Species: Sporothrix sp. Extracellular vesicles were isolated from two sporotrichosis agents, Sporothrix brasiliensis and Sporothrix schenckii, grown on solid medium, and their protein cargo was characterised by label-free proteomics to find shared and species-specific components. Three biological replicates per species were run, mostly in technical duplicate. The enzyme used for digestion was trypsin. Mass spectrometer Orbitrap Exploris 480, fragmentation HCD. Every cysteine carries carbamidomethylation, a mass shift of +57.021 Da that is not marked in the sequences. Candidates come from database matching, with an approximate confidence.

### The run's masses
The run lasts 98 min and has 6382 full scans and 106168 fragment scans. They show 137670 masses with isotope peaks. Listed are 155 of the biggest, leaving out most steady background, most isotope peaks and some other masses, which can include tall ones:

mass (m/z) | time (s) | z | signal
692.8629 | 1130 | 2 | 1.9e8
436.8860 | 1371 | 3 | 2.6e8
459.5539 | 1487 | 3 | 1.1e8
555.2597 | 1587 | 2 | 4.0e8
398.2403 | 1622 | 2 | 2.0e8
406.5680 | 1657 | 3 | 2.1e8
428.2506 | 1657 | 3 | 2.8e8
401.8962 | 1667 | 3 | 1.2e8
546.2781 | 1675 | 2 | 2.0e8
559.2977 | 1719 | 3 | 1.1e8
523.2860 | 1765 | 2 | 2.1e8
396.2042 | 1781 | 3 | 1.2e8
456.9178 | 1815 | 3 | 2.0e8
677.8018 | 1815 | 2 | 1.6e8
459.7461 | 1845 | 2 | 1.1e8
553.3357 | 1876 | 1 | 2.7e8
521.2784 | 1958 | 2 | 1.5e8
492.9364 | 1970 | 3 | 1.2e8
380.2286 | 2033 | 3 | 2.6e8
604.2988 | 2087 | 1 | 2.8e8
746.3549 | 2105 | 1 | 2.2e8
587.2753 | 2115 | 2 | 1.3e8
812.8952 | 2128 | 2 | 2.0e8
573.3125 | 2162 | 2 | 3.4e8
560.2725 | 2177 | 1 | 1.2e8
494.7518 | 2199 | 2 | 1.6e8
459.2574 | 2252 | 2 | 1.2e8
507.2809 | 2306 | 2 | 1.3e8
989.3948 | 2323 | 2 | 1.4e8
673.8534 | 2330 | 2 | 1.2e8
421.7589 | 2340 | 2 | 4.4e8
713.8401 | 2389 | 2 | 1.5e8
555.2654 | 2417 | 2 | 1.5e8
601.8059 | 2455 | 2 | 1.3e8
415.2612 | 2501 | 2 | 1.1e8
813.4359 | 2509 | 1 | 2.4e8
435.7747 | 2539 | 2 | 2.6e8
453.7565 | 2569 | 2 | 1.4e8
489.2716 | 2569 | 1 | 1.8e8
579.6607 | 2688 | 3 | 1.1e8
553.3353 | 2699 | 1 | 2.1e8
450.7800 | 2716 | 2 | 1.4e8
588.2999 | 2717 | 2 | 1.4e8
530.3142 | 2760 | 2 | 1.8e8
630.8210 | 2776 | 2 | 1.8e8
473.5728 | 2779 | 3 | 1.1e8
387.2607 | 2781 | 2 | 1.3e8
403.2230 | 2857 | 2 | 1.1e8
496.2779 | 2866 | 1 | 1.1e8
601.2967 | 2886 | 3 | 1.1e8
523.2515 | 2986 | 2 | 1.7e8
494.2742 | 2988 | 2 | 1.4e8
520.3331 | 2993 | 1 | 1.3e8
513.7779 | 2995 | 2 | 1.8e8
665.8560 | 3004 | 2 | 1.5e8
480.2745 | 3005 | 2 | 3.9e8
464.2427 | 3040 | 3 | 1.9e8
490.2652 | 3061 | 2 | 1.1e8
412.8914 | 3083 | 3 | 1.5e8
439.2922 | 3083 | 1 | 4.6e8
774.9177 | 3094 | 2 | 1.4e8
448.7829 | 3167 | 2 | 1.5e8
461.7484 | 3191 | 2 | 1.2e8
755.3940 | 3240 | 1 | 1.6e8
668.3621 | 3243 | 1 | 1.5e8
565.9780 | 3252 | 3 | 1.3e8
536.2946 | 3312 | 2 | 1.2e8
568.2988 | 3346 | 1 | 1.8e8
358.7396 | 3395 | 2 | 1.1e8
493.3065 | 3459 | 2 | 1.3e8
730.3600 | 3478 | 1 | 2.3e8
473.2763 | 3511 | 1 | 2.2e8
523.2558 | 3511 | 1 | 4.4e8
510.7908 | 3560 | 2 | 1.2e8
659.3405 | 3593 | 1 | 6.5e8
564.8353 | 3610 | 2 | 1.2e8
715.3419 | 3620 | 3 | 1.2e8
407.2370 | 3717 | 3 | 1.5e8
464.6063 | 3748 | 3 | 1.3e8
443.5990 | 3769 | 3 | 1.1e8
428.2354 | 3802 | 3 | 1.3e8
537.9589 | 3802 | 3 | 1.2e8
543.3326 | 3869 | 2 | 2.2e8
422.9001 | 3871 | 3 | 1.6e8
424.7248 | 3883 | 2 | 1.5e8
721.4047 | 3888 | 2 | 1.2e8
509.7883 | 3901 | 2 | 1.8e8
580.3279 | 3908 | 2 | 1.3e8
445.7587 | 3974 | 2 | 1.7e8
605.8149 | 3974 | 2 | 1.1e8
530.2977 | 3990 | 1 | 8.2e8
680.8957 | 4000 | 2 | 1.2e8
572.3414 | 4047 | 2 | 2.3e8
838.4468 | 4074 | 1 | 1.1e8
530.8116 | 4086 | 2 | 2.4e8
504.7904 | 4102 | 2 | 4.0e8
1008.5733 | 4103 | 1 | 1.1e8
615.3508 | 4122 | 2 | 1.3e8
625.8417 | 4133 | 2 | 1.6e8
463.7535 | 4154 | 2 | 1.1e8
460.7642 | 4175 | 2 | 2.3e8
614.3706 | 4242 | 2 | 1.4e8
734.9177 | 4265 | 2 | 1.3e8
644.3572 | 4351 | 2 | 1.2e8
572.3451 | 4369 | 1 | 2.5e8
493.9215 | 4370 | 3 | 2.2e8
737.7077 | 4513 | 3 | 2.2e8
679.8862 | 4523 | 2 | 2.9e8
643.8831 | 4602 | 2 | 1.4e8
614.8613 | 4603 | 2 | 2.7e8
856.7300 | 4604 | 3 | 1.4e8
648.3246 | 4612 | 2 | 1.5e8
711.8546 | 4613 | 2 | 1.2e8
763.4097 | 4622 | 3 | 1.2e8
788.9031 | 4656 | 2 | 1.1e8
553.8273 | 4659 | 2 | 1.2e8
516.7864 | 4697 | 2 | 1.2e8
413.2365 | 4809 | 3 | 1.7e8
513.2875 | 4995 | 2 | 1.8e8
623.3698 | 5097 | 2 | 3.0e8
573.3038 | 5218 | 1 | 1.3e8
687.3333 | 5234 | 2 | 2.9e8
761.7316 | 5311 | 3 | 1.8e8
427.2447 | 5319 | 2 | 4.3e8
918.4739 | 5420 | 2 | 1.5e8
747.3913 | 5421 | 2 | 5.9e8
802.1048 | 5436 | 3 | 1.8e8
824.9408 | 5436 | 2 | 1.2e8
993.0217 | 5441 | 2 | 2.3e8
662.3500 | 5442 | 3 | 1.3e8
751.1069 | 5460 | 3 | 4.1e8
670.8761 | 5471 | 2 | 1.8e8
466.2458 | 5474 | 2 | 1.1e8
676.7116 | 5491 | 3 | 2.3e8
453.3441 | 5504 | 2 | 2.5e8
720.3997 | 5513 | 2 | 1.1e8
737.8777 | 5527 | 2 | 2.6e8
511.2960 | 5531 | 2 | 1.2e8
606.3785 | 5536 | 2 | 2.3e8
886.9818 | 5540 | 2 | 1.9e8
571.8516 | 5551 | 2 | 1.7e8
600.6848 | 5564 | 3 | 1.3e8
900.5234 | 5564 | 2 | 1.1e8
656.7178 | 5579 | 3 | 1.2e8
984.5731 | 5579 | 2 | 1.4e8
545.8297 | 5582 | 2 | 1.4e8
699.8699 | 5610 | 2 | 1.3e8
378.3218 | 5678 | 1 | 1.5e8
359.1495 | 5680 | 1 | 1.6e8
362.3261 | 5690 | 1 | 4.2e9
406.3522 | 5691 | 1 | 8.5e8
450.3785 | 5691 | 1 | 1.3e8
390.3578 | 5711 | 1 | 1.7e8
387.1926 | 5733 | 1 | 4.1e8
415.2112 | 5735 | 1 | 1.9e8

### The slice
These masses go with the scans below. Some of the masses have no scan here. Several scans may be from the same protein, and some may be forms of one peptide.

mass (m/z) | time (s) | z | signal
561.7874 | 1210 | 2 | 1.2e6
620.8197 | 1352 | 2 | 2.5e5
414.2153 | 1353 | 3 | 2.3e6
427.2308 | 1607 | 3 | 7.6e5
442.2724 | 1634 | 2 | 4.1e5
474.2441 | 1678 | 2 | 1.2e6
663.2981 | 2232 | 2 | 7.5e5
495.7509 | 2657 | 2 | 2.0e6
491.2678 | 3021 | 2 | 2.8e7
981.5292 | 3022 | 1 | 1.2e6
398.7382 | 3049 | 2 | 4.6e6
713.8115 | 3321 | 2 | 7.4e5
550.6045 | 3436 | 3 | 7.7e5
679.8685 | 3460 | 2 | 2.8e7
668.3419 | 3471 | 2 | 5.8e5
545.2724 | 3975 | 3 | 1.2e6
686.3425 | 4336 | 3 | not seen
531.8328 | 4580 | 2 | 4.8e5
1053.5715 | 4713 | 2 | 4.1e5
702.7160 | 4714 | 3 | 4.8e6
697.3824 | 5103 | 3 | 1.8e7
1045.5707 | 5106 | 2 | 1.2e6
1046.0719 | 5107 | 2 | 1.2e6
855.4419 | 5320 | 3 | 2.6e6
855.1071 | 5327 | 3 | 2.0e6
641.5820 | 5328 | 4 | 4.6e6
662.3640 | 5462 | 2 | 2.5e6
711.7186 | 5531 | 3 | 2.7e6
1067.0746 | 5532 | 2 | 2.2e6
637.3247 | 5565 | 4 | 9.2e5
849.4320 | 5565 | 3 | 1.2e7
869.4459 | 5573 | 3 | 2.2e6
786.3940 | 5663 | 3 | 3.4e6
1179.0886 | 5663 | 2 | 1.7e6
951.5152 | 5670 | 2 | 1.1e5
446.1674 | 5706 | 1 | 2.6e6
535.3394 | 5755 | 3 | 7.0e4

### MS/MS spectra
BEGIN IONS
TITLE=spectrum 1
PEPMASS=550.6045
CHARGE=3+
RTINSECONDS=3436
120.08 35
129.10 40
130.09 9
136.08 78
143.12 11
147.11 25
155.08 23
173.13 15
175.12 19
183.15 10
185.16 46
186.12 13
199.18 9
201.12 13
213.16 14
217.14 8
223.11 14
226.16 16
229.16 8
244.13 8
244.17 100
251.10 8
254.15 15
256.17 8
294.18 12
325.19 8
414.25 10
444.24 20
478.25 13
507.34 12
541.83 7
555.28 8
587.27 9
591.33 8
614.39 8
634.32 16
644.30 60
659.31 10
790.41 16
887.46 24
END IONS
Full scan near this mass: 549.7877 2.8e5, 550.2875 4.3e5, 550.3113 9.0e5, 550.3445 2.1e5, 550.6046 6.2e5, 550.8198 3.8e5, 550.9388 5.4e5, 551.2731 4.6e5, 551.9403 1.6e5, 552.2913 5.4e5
Plausible peptides:
1. YSLLNSDEHIGVM[+15.9949]R, high, 90%
What each peak is:
175.12  y1
478.25  y4
591.33  y5
587.27  y10²⁺
251.10  b2
414.25  y4-CH4SO
223.11  a2
136.08  Y immonium

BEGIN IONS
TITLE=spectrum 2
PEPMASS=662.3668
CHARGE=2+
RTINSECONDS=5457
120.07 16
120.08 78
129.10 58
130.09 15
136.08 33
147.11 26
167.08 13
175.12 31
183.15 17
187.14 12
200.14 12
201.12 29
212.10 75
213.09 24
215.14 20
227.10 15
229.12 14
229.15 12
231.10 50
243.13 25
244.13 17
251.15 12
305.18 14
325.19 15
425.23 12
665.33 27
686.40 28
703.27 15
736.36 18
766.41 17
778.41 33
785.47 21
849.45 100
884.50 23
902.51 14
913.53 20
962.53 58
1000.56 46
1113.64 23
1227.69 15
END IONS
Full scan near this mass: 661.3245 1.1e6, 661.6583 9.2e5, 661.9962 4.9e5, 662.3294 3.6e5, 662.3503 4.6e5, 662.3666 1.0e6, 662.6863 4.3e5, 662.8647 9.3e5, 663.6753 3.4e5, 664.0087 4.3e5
Plausible peptides:
1. IHGDLELALLET, moderate, 80%
What each peak is:
120.07  y1
251.15  b2
665.33  b6
778.41  b7
849.45  b8
425.23  b8²⁺
962.53  b9
231.10  y2-H2O

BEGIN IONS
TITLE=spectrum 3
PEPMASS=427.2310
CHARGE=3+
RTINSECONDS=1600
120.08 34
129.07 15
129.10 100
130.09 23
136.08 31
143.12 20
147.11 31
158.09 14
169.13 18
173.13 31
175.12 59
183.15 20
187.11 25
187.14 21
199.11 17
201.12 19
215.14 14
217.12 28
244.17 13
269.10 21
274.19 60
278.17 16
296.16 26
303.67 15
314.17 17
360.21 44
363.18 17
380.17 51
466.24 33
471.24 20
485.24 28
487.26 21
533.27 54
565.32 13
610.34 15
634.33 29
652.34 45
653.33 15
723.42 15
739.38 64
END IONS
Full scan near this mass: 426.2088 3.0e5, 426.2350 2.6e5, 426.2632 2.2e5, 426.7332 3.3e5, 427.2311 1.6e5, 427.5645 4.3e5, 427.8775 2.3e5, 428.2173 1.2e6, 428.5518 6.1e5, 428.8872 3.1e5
Plausible peptides:
1. KRSDFIGSDVR, high, 90%
What each peak is:
175.12  y1
274.19  y2
533.27  y5
487.26  b4
634.33  b5
158.09  y1-NH3
120.08  F immonium

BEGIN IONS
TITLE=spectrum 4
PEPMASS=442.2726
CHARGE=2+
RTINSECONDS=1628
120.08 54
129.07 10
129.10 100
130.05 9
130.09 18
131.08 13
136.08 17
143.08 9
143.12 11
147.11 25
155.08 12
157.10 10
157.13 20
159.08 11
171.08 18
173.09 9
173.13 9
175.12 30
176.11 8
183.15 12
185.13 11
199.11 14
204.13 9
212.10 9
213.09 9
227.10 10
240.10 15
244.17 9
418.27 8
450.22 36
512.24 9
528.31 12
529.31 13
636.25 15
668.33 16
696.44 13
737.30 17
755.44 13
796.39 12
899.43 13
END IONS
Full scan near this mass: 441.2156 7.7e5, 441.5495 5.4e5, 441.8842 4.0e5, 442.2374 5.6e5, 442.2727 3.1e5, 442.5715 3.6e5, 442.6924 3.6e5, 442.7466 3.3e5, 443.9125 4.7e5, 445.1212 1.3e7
Plausible peptides:
1. KGGLPNLGK, high, 90%
What each peak is:
147.11  y1
204.13  y2
528.31  y5
755.44  y8
129.10  y1-H2O
130.09  y1-NH3

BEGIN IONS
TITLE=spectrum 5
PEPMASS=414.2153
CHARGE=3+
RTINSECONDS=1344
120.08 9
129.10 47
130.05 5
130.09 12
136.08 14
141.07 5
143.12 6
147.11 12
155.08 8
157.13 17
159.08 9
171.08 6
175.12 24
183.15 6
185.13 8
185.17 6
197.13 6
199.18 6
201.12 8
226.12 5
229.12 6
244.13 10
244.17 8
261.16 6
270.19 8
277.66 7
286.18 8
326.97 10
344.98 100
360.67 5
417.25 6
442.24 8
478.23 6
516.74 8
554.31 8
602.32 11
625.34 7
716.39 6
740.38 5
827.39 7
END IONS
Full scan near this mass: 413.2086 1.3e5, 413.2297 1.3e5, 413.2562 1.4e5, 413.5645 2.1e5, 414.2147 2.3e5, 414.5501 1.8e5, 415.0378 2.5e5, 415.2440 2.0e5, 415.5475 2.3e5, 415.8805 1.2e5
Plausible peptides:
1. LTAGASDAHIER, very high, 99%
What each peak is:
175.12  y1
417.25  y3
554.31  y4
277.66  y4²⁺
625.34  y5
740.38  y6
827.39  y7
478.23  y9²⁺
286.18  b3
197.13  b2-H2O

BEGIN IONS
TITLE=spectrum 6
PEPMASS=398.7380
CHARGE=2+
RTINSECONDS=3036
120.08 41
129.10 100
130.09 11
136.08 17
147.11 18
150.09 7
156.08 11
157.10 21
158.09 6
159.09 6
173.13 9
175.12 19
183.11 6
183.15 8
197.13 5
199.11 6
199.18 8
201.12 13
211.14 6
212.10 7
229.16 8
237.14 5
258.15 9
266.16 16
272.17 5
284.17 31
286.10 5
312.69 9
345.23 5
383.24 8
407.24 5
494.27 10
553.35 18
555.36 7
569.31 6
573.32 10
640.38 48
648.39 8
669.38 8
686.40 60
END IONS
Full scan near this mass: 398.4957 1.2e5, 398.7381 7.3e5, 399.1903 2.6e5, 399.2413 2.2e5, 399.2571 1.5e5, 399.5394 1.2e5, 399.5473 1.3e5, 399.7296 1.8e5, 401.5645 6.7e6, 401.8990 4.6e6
Plausible peptides:
1. [+43.0058]-LSGLVHK, high, 90%
What each peak is:
147.11  y1
284.17  y2
383.24  y3
553.35  y5
640.38  y6
157.10  b1
130.09  y1-NH3
266.16  y2-H2O
129.10  a1
237.14  internal VH
258.15  internal SGL
407.24  internal GLVH

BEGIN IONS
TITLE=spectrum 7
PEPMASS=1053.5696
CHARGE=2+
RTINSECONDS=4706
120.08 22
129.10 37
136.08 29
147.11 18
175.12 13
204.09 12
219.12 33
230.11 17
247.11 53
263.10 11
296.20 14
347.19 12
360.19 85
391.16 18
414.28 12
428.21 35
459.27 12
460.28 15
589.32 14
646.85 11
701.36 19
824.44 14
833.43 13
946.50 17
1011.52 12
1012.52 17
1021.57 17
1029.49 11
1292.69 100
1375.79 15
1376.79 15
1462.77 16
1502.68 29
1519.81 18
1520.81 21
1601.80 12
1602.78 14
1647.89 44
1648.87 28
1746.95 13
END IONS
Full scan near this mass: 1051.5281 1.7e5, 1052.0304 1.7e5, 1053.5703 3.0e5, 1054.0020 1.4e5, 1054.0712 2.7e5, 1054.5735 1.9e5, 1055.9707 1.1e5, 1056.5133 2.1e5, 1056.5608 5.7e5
Plausible peptides:
1. M[+15.9949]VLVGAGGIPHEQLVELAEK, very high, 99%
What each peak is:
147.11  y1
347.19  y3
460.28  y4
589.32  y5
1292.69  y11
646.85  y11²⁺
1462.77  y13
1519.81  y14
1647.89  y16
824.44  y16²⁺
1746.95  y17
247.11  b2
360.19  b3
459.27  b4
701.36  b8
129.10  y1-H2O
296.20  b3-CH4SO
219.12  a2
1021.57  prec-CH4SO²⁺
1520.81  y14 M+1

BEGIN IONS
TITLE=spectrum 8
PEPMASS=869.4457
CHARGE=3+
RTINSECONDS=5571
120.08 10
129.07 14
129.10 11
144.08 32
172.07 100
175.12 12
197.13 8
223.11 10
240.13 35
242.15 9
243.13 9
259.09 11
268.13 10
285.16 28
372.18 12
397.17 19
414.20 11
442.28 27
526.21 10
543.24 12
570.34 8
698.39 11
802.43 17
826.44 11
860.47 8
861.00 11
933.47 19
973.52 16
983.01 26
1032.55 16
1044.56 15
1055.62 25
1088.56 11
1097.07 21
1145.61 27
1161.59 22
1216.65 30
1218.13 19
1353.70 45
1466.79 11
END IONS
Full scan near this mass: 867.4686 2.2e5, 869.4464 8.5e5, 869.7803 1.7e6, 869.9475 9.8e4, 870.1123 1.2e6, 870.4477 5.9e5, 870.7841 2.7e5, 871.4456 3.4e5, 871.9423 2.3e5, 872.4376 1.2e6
Plausible peptides:
1. [+43.0058]-QLEEVVFDHLHATAFQQQPLGR, high, 85%
What each peak is:
175.12  y1
442.28  y4
570.34  y5
698.39  y6
973.52  y8
1044.56  y9
1145.61  y10
1216.65  y11
1353.70  y12
1466.79  y13
802.43  y14²⁺
933.47  y16²⁺
983.01  y17²⁺
1032.55  y18²⁺
1097.07  y19²⁺
1161.59  y20²⁺
1218.13  y21²⁺
172.07  b1
285.16  b2
414.20  b3
543.24  b4
1088.56  y19-NH3²⁺
268.13  b2-NH3
397.17  b3-NH3
526.21  b4-NH3
144.08  a1
243.13  internal LE
259.09  internal EE
372.18  internal LEE
120.08  F immonium

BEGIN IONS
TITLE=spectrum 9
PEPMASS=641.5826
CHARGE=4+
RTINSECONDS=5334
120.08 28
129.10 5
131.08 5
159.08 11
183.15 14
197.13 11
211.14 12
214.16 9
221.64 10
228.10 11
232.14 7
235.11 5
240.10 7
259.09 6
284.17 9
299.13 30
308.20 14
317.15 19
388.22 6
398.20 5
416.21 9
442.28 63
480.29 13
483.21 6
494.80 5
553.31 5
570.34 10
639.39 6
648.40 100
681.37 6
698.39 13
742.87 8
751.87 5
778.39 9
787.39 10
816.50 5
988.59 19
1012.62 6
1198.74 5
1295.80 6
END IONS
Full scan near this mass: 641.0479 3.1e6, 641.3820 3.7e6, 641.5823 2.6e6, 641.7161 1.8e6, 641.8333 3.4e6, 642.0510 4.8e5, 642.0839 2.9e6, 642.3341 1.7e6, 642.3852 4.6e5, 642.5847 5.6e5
Relative to scan 8, this peptide measures about 43.01 Da lighter. Shared peaks include scan 8's y4, y5 and y6.
Plausible peptides:
1. QLEEVVFDHLHATAFQQQPLGR, low, 60%
What each peak is:
232.14  y2
442.28  y4
221.64  y4²⁺
570.34  y5
698.39  y6
553.31  y5-NH3
681.37  y6-NH3
483.21  b4-NH3
751.87  b13-NH3²⁺
787.39  b14-NH3²⁺
214.16  a2
120.08  F immonium

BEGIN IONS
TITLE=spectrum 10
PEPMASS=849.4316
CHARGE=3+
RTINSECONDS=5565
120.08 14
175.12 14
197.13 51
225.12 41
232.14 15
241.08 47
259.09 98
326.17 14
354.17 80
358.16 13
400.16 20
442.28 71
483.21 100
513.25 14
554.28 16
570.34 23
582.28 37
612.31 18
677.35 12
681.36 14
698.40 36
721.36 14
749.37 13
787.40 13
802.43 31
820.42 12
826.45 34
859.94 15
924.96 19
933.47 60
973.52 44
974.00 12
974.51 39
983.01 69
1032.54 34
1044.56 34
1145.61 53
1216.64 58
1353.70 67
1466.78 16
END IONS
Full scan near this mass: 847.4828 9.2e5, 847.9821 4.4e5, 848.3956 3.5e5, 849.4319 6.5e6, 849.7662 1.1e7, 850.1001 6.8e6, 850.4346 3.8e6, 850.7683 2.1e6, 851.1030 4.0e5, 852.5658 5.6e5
Against scan 8, this peptide measures about 60.04 Da lighter. The peaks in common include scan 8's y10, y11, y12, y13, y14²⁺, y16²⁺, y17²⁺ and y18²⁺. Moved by the same mass: that scan's b4 to 483.21.
Plausible peptides:
1. [-17.0265]-QLEEVVFDHLHATAFQQQPLGR, very high, 99%
What each peak is:
175.12  y1
232.14  y2
442.28  y4
570.34  y5
698.40  y6
826.45  y7
973.52  y8
1044.56  y9
1145.61  y10
1216.64  y11
1353.70  y12
677.35  y12²⁺
1466.78  y13
802.43  y14²⁺
859.94  y15²⁺
933.47  y16²⁺
983.01  y17²⁺
1032.54  y18²⁺
225.12  b2
354.17  b3
483.21  b4
582.28  b5
974.00  y17-H2O²⁺
197.13  a2
326.17  a3
554.28  a5
241.08  internal EE-H2O
259.09  internal EE
358.16  internal EEV
400.16  internal FDH
513.25  internal FDHL
120.08  F immonium

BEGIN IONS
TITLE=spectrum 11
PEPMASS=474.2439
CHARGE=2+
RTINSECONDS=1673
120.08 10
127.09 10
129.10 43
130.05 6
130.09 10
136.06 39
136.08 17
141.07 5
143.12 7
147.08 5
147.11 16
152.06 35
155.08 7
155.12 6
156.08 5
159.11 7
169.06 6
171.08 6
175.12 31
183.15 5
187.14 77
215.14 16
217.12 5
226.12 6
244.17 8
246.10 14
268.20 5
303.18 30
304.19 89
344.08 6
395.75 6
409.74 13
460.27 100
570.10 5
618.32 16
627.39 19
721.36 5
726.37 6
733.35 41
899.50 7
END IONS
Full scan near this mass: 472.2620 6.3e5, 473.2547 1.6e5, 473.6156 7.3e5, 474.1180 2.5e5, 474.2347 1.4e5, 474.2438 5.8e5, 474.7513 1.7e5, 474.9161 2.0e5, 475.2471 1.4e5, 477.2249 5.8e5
Plausible peptides:
1. TLDSIDQR, moderate, 70%
What each peak is:
175.12  y1
303.18  y2
618.32  y5
733.35  y6
215.14  b2
187.14  a2

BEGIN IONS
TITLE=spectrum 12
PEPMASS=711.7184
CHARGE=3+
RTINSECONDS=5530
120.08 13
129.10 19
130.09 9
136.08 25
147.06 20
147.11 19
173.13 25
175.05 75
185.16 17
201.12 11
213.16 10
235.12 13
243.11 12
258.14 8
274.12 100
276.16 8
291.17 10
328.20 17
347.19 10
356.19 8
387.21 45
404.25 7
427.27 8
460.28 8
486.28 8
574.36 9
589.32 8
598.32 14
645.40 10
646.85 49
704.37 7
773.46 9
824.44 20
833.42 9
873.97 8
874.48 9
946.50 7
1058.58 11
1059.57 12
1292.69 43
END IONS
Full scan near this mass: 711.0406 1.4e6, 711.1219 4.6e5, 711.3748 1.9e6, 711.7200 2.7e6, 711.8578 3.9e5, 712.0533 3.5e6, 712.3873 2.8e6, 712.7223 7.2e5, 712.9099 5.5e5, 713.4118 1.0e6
Against scan 7, the neutral mass is about 27.01 Da heavier. Shared peaks include that scan's y1, y3, y4, y5, y11, y11²⁺ and y16²⁺. Moved by the same mass: that scan's b2 to 274.12, b3 to 387.21, b4 to 486.28.
Plausible peptides:
1. [+43.0058]-MVLVGAGGIPHEQLVELAEK, high, 90%
What each peak is:
147.11  y1
276.16  y2
347.19  y3
460.28  y4
589.32  y5
1058.58  y9
598.32  y10²⁺
1292.69  y11
646.85  y11²⁺
824.44  y16²⁺
873.97  y17²⁺
175.05  b1
274.12  b2
387.21  b3
486.28  b4
129.10  y1-H2O
130.09  y1-NH3
258.14  y2-H2O
147.06  a1
185.16  internal VL-CO
213.16  internal VL
235.12  internal PH
243.11  internal GAGG
704.37  internal PHEQLV
874.48  y17²⁺ M+1

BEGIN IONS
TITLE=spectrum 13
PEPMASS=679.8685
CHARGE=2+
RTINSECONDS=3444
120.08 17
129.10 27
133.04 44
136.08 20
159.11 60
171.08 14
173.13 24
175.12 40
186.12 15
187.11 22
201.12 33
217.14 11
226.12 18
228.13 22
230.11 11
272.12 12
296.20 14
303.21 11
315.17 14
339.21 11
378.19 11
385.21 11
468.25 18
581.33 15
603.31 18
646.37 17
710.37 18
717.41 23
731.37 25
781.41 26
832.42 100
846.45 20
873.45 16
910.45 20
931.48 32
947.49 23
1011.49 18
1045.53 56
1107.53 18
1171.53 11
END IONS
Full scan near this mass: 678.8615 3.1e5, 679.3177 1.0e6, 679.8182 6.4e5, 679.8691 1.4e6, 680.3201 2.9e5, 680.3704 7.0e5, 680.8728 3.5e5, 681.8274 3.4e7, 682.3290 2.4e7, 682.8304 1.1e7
Plausible peptides:
1. LSINVTQAEVER, very high, 99%
What each peak is:
175.12  y1
603.31  y5
731.37  y6
832.42  y7
931.48  y8
1045.53  y9
201.12  b2
296.20  b3-H2O
173.13  a2
315.17  internal SIN

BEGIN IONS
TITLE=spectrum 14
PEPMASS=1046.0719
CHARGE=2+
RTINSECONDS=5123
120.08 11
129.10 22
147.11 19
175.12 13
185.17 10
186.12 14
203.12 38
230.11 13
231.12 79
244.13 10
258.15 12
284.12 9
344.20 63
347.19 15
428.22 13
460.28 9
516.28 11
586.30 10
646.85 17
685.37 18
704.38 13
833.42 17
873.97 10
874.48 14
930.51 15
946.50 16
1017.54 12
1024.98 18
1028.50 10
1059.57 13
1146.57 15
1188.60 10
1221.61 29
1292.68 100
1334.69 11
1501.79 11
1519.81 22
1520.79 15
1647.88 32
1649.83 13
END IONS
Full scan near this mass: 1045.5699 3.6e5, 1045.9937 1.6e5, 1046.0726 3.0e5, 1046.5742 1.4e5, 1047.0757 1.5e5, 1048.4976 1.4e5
Plausible peptides:
1. MVLVGAGGIPHEQLVELAEK picked at isotope +1, very high, 99%
What each peak is:
147.11  y1
347.19  y3
460.28  y4
1292.68  y11
646.85  y11²⁺
1519.81  y14
1647.88  y16
873.97  y17²⁺
930.51  y18²⁺
231.12  b2
344.20  b3
685.37  b8
129.10  y1-H2O
258.15  y2-H2O
203.12  a2
704.38  internal PHEQLV
874.48  y17²⁺ M+1

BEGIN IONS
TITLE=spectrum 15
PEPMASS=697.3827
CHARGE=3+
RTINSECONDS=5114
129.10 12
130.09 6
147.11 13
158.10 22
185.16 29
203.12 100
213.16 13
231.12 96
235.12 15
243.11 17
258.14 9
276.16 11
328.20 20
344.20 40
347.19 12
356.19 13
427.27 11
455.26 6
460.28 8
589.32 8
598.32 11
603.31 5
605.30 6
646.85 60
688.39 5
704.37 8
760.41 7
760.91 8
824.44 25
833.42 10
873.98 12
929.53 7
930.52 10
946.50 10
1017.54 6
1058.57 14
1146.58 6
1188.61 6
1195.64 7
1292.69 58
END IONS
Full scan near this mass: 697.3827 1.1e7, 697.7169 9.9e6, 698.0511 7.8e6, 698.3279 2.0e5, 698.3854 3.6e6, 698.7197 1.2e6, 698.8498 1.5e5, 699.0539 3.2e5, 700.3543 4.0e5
Relative to scan 7, the neutral mass is about 16.00 Da lighter. The peaks in common include scan 7's y1, y3, y4, y5, y11, y11²⁺ and y16²⁺. Shifted by that mass: scan 7's b2 to 231.12, b3 to 344.20.
Plausible peptides:
1. MVLVGAGGIPHEQLVELAEK, very high, 99%
What each peak is:
147.11  y1
276.16  y2
347.19  y3
460.28  y4
589.32  y5
688.39  y6
929.53  y8
1058.57  y9
1195.64  y10
598.32  y10²⁺
1292.69  y11
646.85  y11²⁺
760.41  y14²⁺
824.44  y16²⁺
873.98  y17²⁺
930.52  y18²⁺
231.12  b2
344.20  b3
129.10  y1-H2O
130.09  y1-NH3
258.14  y2-H2O
203.12  a2
185.16  internal VL-CO
213.16  internal VL
235.12  internal PH
243.11  internal GAGG
605.30  internal PHEQL
704.37  internal PHEQLV
760.91  y14²⁺ M+1

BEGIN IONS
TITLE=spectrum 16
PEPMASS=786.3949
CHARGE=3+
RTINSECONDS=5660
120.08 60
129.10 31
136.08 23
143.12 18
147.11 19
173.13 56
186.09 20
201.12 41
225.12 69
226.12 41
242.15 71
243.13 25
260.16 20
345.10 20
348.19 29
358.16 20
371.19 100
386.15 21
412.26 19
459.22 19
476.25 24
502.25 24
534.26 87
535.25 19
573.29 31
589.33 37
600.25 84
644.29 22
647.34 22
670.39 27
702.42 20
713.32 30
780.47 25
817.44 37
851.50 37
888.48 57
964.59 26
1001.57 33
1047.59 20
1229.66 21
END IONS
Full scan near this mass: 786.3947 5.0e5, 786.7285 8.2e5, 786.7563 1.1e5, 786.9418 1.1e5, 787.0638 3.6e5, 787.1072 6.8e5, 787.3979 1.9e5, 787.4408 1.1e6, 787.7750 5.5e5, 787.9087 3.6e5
Plausible peptides:
1. SLNDDVPQCVDILADILQNSK, very high, 99%
What each peak is:
147.11  y1
348.19  y3
476.25  y4
589.33  y5
702.42  y6
817.44  y7
888.48  y8
1001.57  y9
1229.66  y11
201.12  b2
644.29  b6
129.10  y1-H2O
459.22  y4-NH3
173.13  a2
345.10  internal NDD
386.15  internal PQC
600.25  internal PQCVD

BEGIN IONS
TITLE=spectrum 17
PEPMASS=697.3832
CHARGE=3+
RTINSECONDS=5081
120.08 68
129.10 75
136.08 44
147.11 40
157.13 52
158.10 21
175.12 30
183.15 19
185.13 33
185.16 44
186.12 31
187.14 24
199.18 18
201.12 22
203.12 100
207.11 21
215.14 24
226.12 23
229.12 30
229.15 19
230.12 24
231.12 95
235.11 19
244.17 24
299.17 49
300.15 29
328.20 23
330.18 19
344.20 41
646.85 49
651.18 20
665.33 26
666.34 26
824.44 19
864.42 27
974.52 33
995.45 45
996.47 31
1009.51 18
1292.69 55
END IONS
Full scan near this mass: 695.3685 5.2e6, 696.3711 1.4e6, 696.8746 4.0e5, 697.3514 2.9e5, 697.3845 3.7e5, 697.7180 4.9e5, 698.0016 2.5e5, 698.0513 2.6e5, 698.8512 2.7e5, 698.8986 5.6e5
The same precursor as scan 15. Shared peaks include that scan's b2, b3, y1, y11, y11²⁺ and y16²⁺.
Plausible peptides:
1. MVLVGAGGIPHEQLVELAEK, high, 90%
What each peak is:
147.11  y1
1292.69  y11
646.85  y11²⁺
824.44  y16²⁺
231.12  b2
344.20  b3
129.10  y1-H2O
203.12  a2
299.17  internal AGGI

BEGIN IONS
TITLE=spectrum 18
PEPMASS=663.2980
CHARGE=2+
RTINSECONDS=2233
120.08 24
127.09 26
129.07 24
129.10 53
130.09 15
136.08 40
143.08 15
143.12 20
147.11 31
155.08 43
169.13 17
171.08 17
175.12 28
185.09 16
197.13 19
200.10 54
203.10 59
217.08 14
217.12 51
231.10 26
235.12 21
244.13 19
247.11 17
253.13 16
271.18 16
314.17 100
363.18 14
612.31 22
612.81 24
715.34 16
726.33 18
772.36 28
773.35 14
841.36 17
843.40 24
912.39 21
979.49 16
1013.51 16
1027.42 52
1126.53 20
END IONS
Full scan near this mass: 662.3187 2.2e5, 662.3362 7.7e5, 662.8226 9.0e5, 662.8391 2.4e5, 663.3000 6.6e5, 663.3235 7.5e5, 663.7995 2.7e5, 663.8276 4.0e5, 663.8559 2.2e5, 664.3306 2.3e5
Plausible peptides:
1. AGAVDADFSDETK, very high, 99%
What each peak is:
147.11  y1
726.33  y6
841.36  y7
912.39  y8
1027.42  y9
129.07  b2
200.10  b3
129.10  y1-H2O
130.09  y1-NH3
120.08  F immonium

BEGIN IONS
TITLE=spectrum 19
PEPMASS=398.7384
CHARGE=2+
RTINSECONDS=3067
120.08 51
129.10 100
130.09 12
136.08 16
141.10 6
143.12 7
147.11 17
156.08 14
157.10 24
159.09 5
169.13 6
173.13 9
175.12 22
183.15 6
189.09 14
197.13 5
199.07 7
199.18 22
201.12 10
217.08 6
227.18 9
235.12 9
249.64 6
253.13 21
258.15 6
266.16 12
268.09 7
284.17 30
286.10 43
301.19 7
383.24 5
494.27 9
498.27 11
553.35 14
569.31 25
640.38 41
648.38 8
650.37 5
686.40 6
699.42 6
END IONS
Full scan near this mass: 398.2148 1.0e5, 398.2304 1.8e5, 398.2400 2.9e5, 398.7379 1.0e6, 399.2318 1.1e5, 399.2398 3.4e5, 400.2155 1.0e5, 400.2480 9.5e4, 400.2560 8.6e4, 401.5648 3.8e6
Same precursor as scan 6. Recurring here: scan 6's b1, y1, y2, y3, y5 and y6.
Plausible peptides:
1. [+43.0058]-LSGLVHK, high, 90%
What each peak is:
147.11  y1
284.17  y2
383.24  y3
553.35  y5
640.38  y6
157.10  b1
650.37  b6
130.09  y1-NH3
266.16  y2-H2O
129.10  a1
258.15  internal SGL

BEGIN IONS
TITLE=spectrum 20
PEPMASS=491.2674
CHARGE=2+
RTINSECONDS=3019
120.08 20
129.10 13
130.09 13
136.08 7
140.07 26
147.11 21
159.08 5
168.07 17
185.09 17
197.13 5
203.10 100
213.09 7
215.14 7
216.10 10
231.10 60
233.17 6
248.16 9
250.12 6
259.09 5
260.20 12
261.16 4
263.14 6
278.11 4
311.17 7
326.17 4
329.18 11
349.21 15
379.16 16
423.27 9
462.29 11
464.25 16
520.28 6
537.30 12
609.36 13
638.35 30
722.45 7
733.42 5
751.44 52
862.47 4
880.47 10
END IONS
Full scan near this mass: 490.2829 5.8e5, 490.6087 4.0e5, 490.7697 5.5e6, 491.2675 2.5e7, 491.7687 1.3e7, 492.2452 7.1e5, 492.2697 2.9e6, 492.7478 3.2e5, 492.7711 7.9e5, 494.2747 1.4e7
Plausible peptides:
1. TELTNYIK, very high, 99%
What each peak is:
147.11  y1
260.20  y2
423.27  y3
537.30  y4
638.35  y5
751.44  y6
880.47  y7
231.10  b2
129.10  y1-H2O
130.09  y1-NH3
520.28  y4-NH3
733.42  y6-H2O
862.47  y7-H2O
213.09  b2-H2O
326.17  b3-H2O
203.10  a2
197.13  internal LT-H2O
215.14  internal LT
216.10  internal TN
250.12  internal NY-CO
278.11  internal NY
311.17  internal LTN-H2O
329.18  internal LTN
379.16  internal TNY
136.08  Y immonium

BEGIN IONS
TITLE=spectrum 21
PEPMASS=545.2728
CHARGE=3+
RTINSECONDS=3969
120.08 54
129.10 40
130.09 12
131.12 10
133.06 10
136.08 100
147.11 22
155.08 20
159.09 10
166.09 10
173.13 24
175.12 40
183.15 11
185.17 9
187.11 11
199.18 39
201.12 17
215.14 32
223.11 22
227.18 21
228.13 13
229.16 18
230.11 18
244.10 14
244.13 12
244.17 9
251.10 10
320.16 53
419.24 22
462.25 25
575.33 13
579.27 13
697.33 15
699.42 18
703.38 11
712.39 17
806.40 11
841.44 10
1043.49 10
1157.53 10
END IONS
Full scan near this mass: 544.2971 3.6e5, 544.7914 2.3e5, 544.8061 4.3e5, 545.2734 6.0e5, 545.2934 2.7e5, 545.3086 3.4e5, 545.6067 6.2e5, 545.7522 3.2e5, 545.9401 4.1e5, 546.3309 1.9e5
Relative to scan 1, the neutral mass is about 16.00 Da lighter. Recurring here: scan 1's b2 and y1. Shifted by that mass, divided by the ion's charge: that scan's y4 to 462.25, y5 to 575.33, y10²⁺ to 579.27.
Plausible peptides:
1. YSLLNSDEHIGVMR, very high, 99%
What each peak is:
175.12  y1
462.25  y4
575.33  y5
712.39  y6
841.44  y7
1043.49  y9
1157.53  y10
579.27  y10²⁺
251.10  b2
223.11  a2
136.08  Y immonium

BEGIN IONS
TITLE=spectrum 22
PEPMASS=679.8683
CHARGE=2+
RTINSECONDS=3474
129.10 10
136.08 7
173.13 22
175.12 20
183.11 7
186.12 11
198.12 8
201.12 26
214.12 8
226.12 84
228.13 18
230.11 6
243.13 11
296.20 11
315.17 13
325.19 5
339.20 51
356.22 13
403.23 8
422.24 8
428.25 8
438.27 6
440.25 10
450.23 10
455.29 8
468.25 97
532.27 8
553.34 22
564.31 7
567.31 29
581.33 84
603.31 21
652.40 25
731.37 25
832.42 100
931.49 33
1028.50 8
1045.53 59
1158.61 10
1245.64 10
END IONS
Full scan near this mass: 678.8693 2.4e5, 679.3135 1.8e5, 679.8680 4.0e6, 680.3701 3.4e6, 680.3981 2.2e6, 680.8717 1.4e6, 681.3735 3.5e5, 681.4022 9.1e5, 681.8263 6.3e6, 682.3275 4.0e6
The same precursor as scan 13. Shared peaks include scan 13's b2, y1, y5, y6, y7, y8 and y9.
Plausible peptides:
1. LSINVTQAEVER, very high, 99%
What each peak is:
175.12  y1
403.23  y3
532.27  y4
603.31  y5
731.37  y6
832.42  y7
931.49  y8
1045.53  y9
1158.61  y10
1245.64  y11
201.12  b2
428.25  b4
1028.50  y9-NH3
183.11  b2-H2O
296.20  b3-H2O
173.13  a2
186.12  internal NV-CO
214.12  internal NV
228.13  internal IN
230.11  internal TQ
315.17  internal SIN

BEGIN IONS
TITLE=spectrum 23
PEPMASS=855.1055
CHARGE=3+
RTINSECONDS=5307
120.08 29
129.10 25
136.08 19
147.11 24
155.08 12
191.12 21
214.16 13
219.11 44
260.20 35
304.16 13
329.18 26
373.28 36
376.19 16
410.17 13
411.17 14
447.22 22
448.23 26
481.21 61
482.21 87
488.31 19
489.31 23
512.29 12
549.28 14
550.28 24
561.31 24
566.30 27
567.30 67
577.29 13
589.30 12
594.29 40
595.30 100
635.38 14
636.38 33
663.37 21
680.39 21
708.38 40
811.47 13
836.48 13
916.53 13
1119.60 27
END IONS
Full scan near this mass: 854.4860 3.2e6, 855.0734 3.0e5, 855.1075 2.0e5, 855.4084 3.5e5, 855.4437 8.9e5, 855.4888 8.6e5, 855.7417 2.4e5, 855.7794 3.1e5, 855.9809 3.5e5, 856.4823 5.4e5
Plausible peptides:
1. QLEEVVFDHLHATAFQQQPLGR, low, 60%
What each peak is:
214.16  a2
120.08  F immonium

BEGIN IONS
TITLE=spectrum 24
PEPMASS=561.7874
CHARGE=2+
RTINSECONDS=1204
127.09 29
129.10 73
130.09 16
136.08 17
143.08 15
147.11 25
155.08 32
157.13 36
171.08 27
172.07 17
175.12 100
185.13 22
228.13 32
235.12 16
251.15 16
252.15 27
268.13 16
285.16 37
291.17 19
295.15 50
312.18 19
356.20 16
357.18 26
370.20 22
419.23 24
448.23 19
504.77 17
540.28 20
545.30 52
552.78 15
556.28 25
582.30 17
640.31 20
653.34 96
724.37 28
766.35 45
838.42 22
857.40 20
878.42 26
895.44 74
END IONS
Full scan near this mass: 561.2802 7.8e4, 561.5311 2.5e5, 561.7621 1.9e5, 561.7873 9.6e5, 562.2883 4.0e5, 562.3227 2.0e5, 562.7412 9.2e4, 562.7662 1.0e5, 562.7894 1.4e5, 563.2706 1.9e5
Plausible peptides:
1. [+43.0058]-ALGNAPHQGSK, high, 85%
What each peak is:
147.11  y1
291.17  y3
419.23  y4
556.28  y5
653.34  y6
724.37  y7
838.42  y8
895.44  y9
448.23  y9²⁺
504.77  y10²⁺
228.13  b2
285.16  b3
129.10  y1-H2O
130.09  y1-NH3
878.42  y9-NH3
552.78  prec-H2O²⁺

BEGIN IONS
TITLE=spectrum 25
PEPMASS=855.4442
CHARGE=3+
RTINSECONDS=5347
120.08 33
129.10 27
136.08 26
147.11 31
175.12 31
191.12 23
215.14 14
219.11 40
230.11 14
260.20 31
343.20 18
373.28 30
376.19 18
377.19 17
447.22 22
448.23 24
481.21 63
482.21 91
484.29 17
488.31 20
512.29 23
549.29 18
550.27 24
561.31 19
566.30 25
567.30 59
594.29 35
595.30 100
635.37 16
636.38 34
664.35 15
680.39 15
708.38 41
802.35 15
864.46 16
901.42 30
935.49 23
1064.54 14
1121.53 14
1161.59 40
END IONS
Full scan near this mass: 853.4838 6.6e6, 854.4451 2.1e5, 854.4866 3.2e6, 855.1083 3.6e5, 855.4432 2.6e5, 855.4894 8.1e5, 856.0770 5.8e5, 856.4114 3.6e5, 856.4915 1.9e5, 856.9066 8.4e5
Plausible peptides:
1. QLEEVVFDHLHATAFQQQPLGR picked at isotope +1, very low, 25%
2. KLFESAQFGQFKTGMEASLAAFR, very low, 15%
What each peak is (top candidate):
175.12  y1
1161.59  y20²⁺
343.20  a3
120.08  F immonium

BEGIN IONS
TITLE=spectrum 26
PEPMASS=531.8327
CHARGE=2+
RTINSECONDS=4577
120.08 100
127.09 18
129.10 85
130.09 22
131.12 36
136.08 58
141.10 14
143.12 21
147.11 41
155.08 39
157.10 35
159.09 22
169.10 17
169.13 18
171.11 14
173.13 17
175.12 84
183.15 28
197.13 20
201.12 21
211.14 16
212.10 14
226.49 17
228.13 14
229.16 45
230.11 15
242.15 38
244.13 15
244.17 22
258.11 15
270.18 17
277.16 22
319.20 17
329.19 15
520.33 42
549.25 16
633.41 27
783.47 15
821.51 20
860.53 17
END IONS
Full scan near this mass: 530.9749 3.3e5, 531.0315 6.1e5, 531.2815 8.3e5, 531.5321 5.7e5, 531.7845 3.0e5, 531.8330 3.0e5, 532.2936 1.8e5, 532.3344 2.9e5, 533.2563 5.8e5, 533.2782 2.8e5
Plausible peptides:
1. LQIYILTAK, high, 90%
What each peak is:
147.11  y1
319.20  y3
821.51  y7
242.15  b2
129.10  y1-H2O
130.09  y1-NH3
201.12  y2-NH3
136.08  Y immonium

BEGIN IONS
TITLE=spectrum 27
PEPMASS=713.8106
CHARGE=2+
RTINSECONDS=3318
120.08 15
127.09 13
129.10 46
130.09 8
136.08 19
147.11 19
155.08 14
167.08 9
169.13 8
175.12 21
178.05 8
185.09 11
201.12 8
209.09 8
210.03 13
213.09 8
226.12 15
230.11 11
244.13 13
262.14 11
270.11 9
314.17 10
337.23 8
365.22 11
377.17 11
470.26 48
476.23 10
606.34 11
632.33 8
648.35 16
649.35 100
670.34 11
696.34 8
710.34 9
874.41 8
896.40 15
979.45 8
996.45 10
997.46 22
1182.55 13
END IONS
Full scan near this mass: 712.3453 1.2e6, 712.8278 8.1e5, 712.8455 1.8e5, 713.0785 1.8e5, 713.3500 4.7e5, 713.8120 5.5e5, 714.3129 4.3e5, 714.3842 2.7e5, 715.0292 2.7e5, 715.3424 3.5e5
Plausible peptides:
1. GPDNFADAYVDDK, very high, 99%
What each peak is:
147.11  y1
262.14  y2
377.17  y3
476.23  y4
710.34  y6
896.40  y8
155.08  b2
270.11  b3
129.10  y1-H2O
130.09  y1-NH3
244.13  y2-H2O
127.09  a2
120.08  F immonium
136.08  Y immonium

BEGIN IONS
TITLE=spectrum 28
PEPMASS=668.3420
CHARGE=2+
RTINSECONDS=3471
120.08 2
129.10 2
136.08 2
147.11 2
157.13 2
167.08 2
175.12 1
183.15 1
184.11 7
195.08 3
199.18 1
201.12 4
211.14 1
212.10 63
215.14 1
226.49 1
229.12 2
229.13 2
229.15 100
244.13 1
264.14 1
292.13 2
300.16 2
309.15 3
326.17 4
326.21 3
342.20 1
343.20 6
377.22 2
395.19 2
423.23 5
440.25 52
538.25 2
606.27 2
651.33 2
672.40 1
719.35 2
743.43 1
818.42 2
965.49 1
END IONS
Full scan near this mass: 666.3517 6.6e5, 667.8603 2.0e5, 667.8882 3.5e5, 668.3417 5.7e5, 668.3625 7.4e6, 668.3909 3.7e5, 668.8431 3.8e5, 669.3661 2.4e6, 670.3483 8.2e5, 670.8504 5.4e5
Plausible peptides:
1. IADAFVIANCGGK, high, 90%
What each peak is:
147.11  y1
606.27  y6
719.35  y7
818.42  y8
965.49  y9
300.16  b3
129.10  y1-H2O
244.13  y3-NH3
157.13  a2
120.08  F immonium

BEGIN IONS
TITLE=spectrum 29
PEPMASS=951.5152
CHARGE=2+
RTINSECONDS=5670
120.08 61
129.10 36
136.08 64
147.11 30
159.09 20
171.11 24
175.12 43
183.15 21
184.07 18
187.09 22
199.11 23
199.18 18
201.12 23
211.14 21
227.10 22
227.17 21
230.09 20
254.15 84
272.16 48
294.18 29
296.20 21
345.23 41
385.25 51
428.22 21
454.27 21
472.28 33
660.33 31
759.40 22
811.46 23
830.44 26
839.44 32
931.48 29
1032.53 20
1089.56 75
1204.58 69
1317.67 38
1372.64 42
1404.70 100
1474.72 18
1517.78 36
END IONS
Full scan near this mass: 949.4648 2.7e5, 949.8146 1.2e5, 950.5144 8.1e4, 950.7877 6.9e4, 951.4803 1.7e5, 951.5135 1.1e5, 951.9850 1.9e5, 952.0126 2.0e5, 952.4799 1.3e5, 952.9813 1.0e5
Plausible peptides:
1. ASILLSLDGTTAVAEDIGR, very high, 99%
What each peak is:
175.12  y1
345.23  y3
660.33  y6
759.40  y7
830.44  y8
931.48  y9
1032.53  y10
1089.56  y11
1204.58  y12
1317.67  y13
1404.70  y14
1517.78  y15
272.16  b3
385.25  b4
254.15  b3-H2O
171.11  internal AV
199.18  internal IL-CO
201.12  internal SI
227.17  internal IL

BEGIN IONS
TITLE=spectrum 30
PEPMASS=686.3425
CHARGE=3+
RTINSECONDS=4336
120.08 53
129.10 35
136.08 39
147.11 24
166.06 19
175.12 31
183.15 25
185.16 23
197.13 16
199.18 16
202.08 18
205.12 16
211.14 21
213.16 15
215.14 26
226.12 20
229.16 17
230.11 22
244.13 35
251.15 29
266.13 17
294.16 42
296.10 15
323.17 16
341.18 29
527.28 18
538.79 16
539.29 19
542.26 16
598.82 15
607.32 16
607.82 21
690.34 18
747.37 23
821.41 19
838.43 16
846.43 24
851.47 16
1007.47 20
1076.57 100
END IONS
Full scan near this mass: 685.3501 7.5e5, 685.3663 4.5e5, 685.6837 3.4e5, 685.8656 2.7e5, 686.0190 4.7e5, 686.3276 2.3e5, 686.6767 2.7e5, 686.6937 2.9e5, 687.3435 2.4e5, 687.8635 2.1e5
Plausible peptides:
1. SNTLGYTLSISHYGYQPR, low, 60%
What each peak is:
175.12  y1
1007.47  y8
821.41  y14²⁺
202.08  b2
136.08  Y immonium

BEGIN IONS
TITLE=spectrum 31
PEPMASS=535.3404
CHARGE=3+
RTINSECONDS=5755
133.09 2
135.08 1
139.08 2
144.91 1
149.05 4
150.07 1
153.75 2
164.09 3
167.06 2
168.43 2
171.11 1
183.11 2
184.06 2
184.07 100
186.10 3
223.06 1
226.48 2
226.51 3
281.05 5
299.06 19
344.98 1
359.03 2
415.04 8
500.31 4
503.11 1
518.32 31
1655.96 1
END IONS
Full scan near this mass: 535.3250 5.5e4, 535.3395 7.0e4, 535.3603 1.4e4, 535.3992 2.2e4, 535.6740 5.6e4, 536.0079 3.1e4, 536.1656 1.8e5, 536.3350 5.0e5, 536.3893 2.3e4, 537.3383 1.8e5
Plausible peptides: not identified

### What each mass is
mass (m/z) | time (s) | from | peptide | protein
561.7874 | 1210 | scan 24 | [+43.0058]-ALGNAPHQGSK | MAS1
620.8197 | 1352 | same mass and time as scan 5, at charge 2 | LTAGASDAHIER | Protein transport protein SEC31 (A0ABP0CMB9)
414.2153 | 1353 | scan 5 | LTAGASDAHIER | Protein transport protein SEC31 (A0ABP0CMB9)
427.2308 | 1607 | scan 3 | KRSDFIGSDVR | MAS1
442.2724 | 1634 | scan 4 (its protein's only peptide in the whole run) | KGGLPNLGK | cwf19 (rests on one peptide)
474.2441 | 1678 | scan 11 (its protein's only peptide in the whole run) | TLDSIDQR (uncertain) | Pathogenesis associated protein Cap20 (A0ABP0BKG6), if the peptide is right (rests on one peptide)
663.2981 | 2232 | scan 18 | AGAVDADFSDETK | Protein transport protein SEC31 (A0ABP0CMB9)
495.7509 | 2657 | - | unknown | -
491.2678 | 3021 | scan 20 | TELTNYIK | MAS1
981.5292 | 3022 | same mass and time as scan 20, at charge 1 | TELTNYIK | MAS1
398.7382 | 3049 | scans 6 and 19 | [+43.0058]-LSGLVHK | MAS1
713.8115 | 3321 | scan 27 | GPDNFADAYVDDK | NEP1
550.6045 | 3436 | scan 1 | YSLLNSDEHIGVM[+15.9949]R | NEP1
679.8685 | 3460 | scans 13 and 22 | LSINVTQAEVER | a variant or close relative of MAS1
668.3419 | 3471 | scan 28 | IADAFVIANCGGK | Protein transport protein SEC31 (A0ABP0CMB9)
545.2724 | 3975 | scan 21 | YSLLNSDEHIGVMR | NEP1
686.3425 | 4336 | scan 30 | SNTLGYTLSISHYGYQPR (uncertain) | UspA domain-containing protein (A0ABP0CNM7), if the peptide is right
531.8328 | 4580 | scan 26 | LQIYILTAK | NEP1
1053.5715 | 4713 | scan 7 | M[+15.9949]VLVGAGGIPHEQLVELAEK | MAS1
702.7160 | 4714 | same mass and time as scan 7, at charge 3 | M[+15.9949]VLVGAGGIPHEQLVELAEK | MAS1
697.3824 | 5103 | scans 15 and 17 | MVLVGAGGIPHEQLVELAEK | MAS1
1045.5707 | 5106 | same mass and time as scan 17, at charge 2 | MVLVGAGGIPHEQLVELAEK | MAS1
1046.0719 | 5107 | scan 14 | MVLVGAGGIPHEQLVELAEK picked at isotope +1 | MAS1
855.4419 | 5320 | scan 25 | QLEEVVFDHLHATAFQQQPLGR picked at isotope +1 (only a guess) | MAS1, if the peptide is right
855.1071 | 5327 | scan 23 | QLEEVVFDHLHATAFQQQPLGR (uncertain) | MAS1, if the peptide is right
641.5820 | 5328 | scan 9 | QLEEVVFDHLHATAFQQQPLGR (uncertain) | MAS1, if the peptide is right
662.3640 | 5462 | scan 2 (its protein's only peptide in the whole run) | IHGDLELALLET (uncertain) | Uncharacterized protein (A0ABP0CI60), if the peptide is right (rests on one peptide)
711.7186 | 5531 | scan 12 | [+43.0058]-MVLVGAGGIPHEQLVELAEK | MAS1
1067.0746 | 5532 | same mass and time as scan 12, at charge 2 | [+43.0058]-MVLVGAGGIPHEQLVELAEK | MAS1
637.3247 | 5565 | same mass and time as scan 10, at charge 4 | [-17.0265]-QLEEVVFDHLHATAFQQQPLGR | MAS1
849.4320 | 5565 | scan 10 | [-17.0265]-QLEEVVFDHLHATAFQQQPLGR | MAS1
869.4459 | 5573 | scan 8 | [+43.0058]-QLEEVVFDHLHATAFQQQPLGR | MAS1
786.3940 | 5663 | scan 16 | SLNDDVPQCVDILADILQNSK | MAS1
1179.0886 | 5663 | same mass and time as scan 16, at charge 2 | SLNDDVPQCVDILADILQNSK | MAS1
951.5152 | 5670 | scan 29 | ASILLSLDGTTAVAEDIGR | MAS1
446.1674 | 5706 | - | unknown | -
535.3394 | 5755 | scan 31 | unknown | -

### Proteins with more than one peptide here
- Scans 1, 21, 26 and 27: 3 peptides of 18S rRNA pseudouridine methyltransferase (NEP1, A0ABP0BPK8, Sporothrix eucalyptigena). These scans cover residues 76-89, 121-129 and 223-235 of its 263 residues.
- Scans 3, 6, 7, 8, 10, 12, 13, 14, 15, 16, 17, 19, 20, 22, 24 and 29: 9 peptides of mitochondrial processing peptidase (MAS1, A0ABP0APL4, Sporothrix eucalyptigena) or of its close relatives. Scans 9, 23 and 25 may belong here too.
- Scans 5, 18 and 28: 3 peptides of Protein transport protein SEC31 (SEC31_2, A0ABP0CMB9, Sporothrix eucalyptigena). These scans cover residues 30-42, 105-116 and 584-596 of its 1270 residues.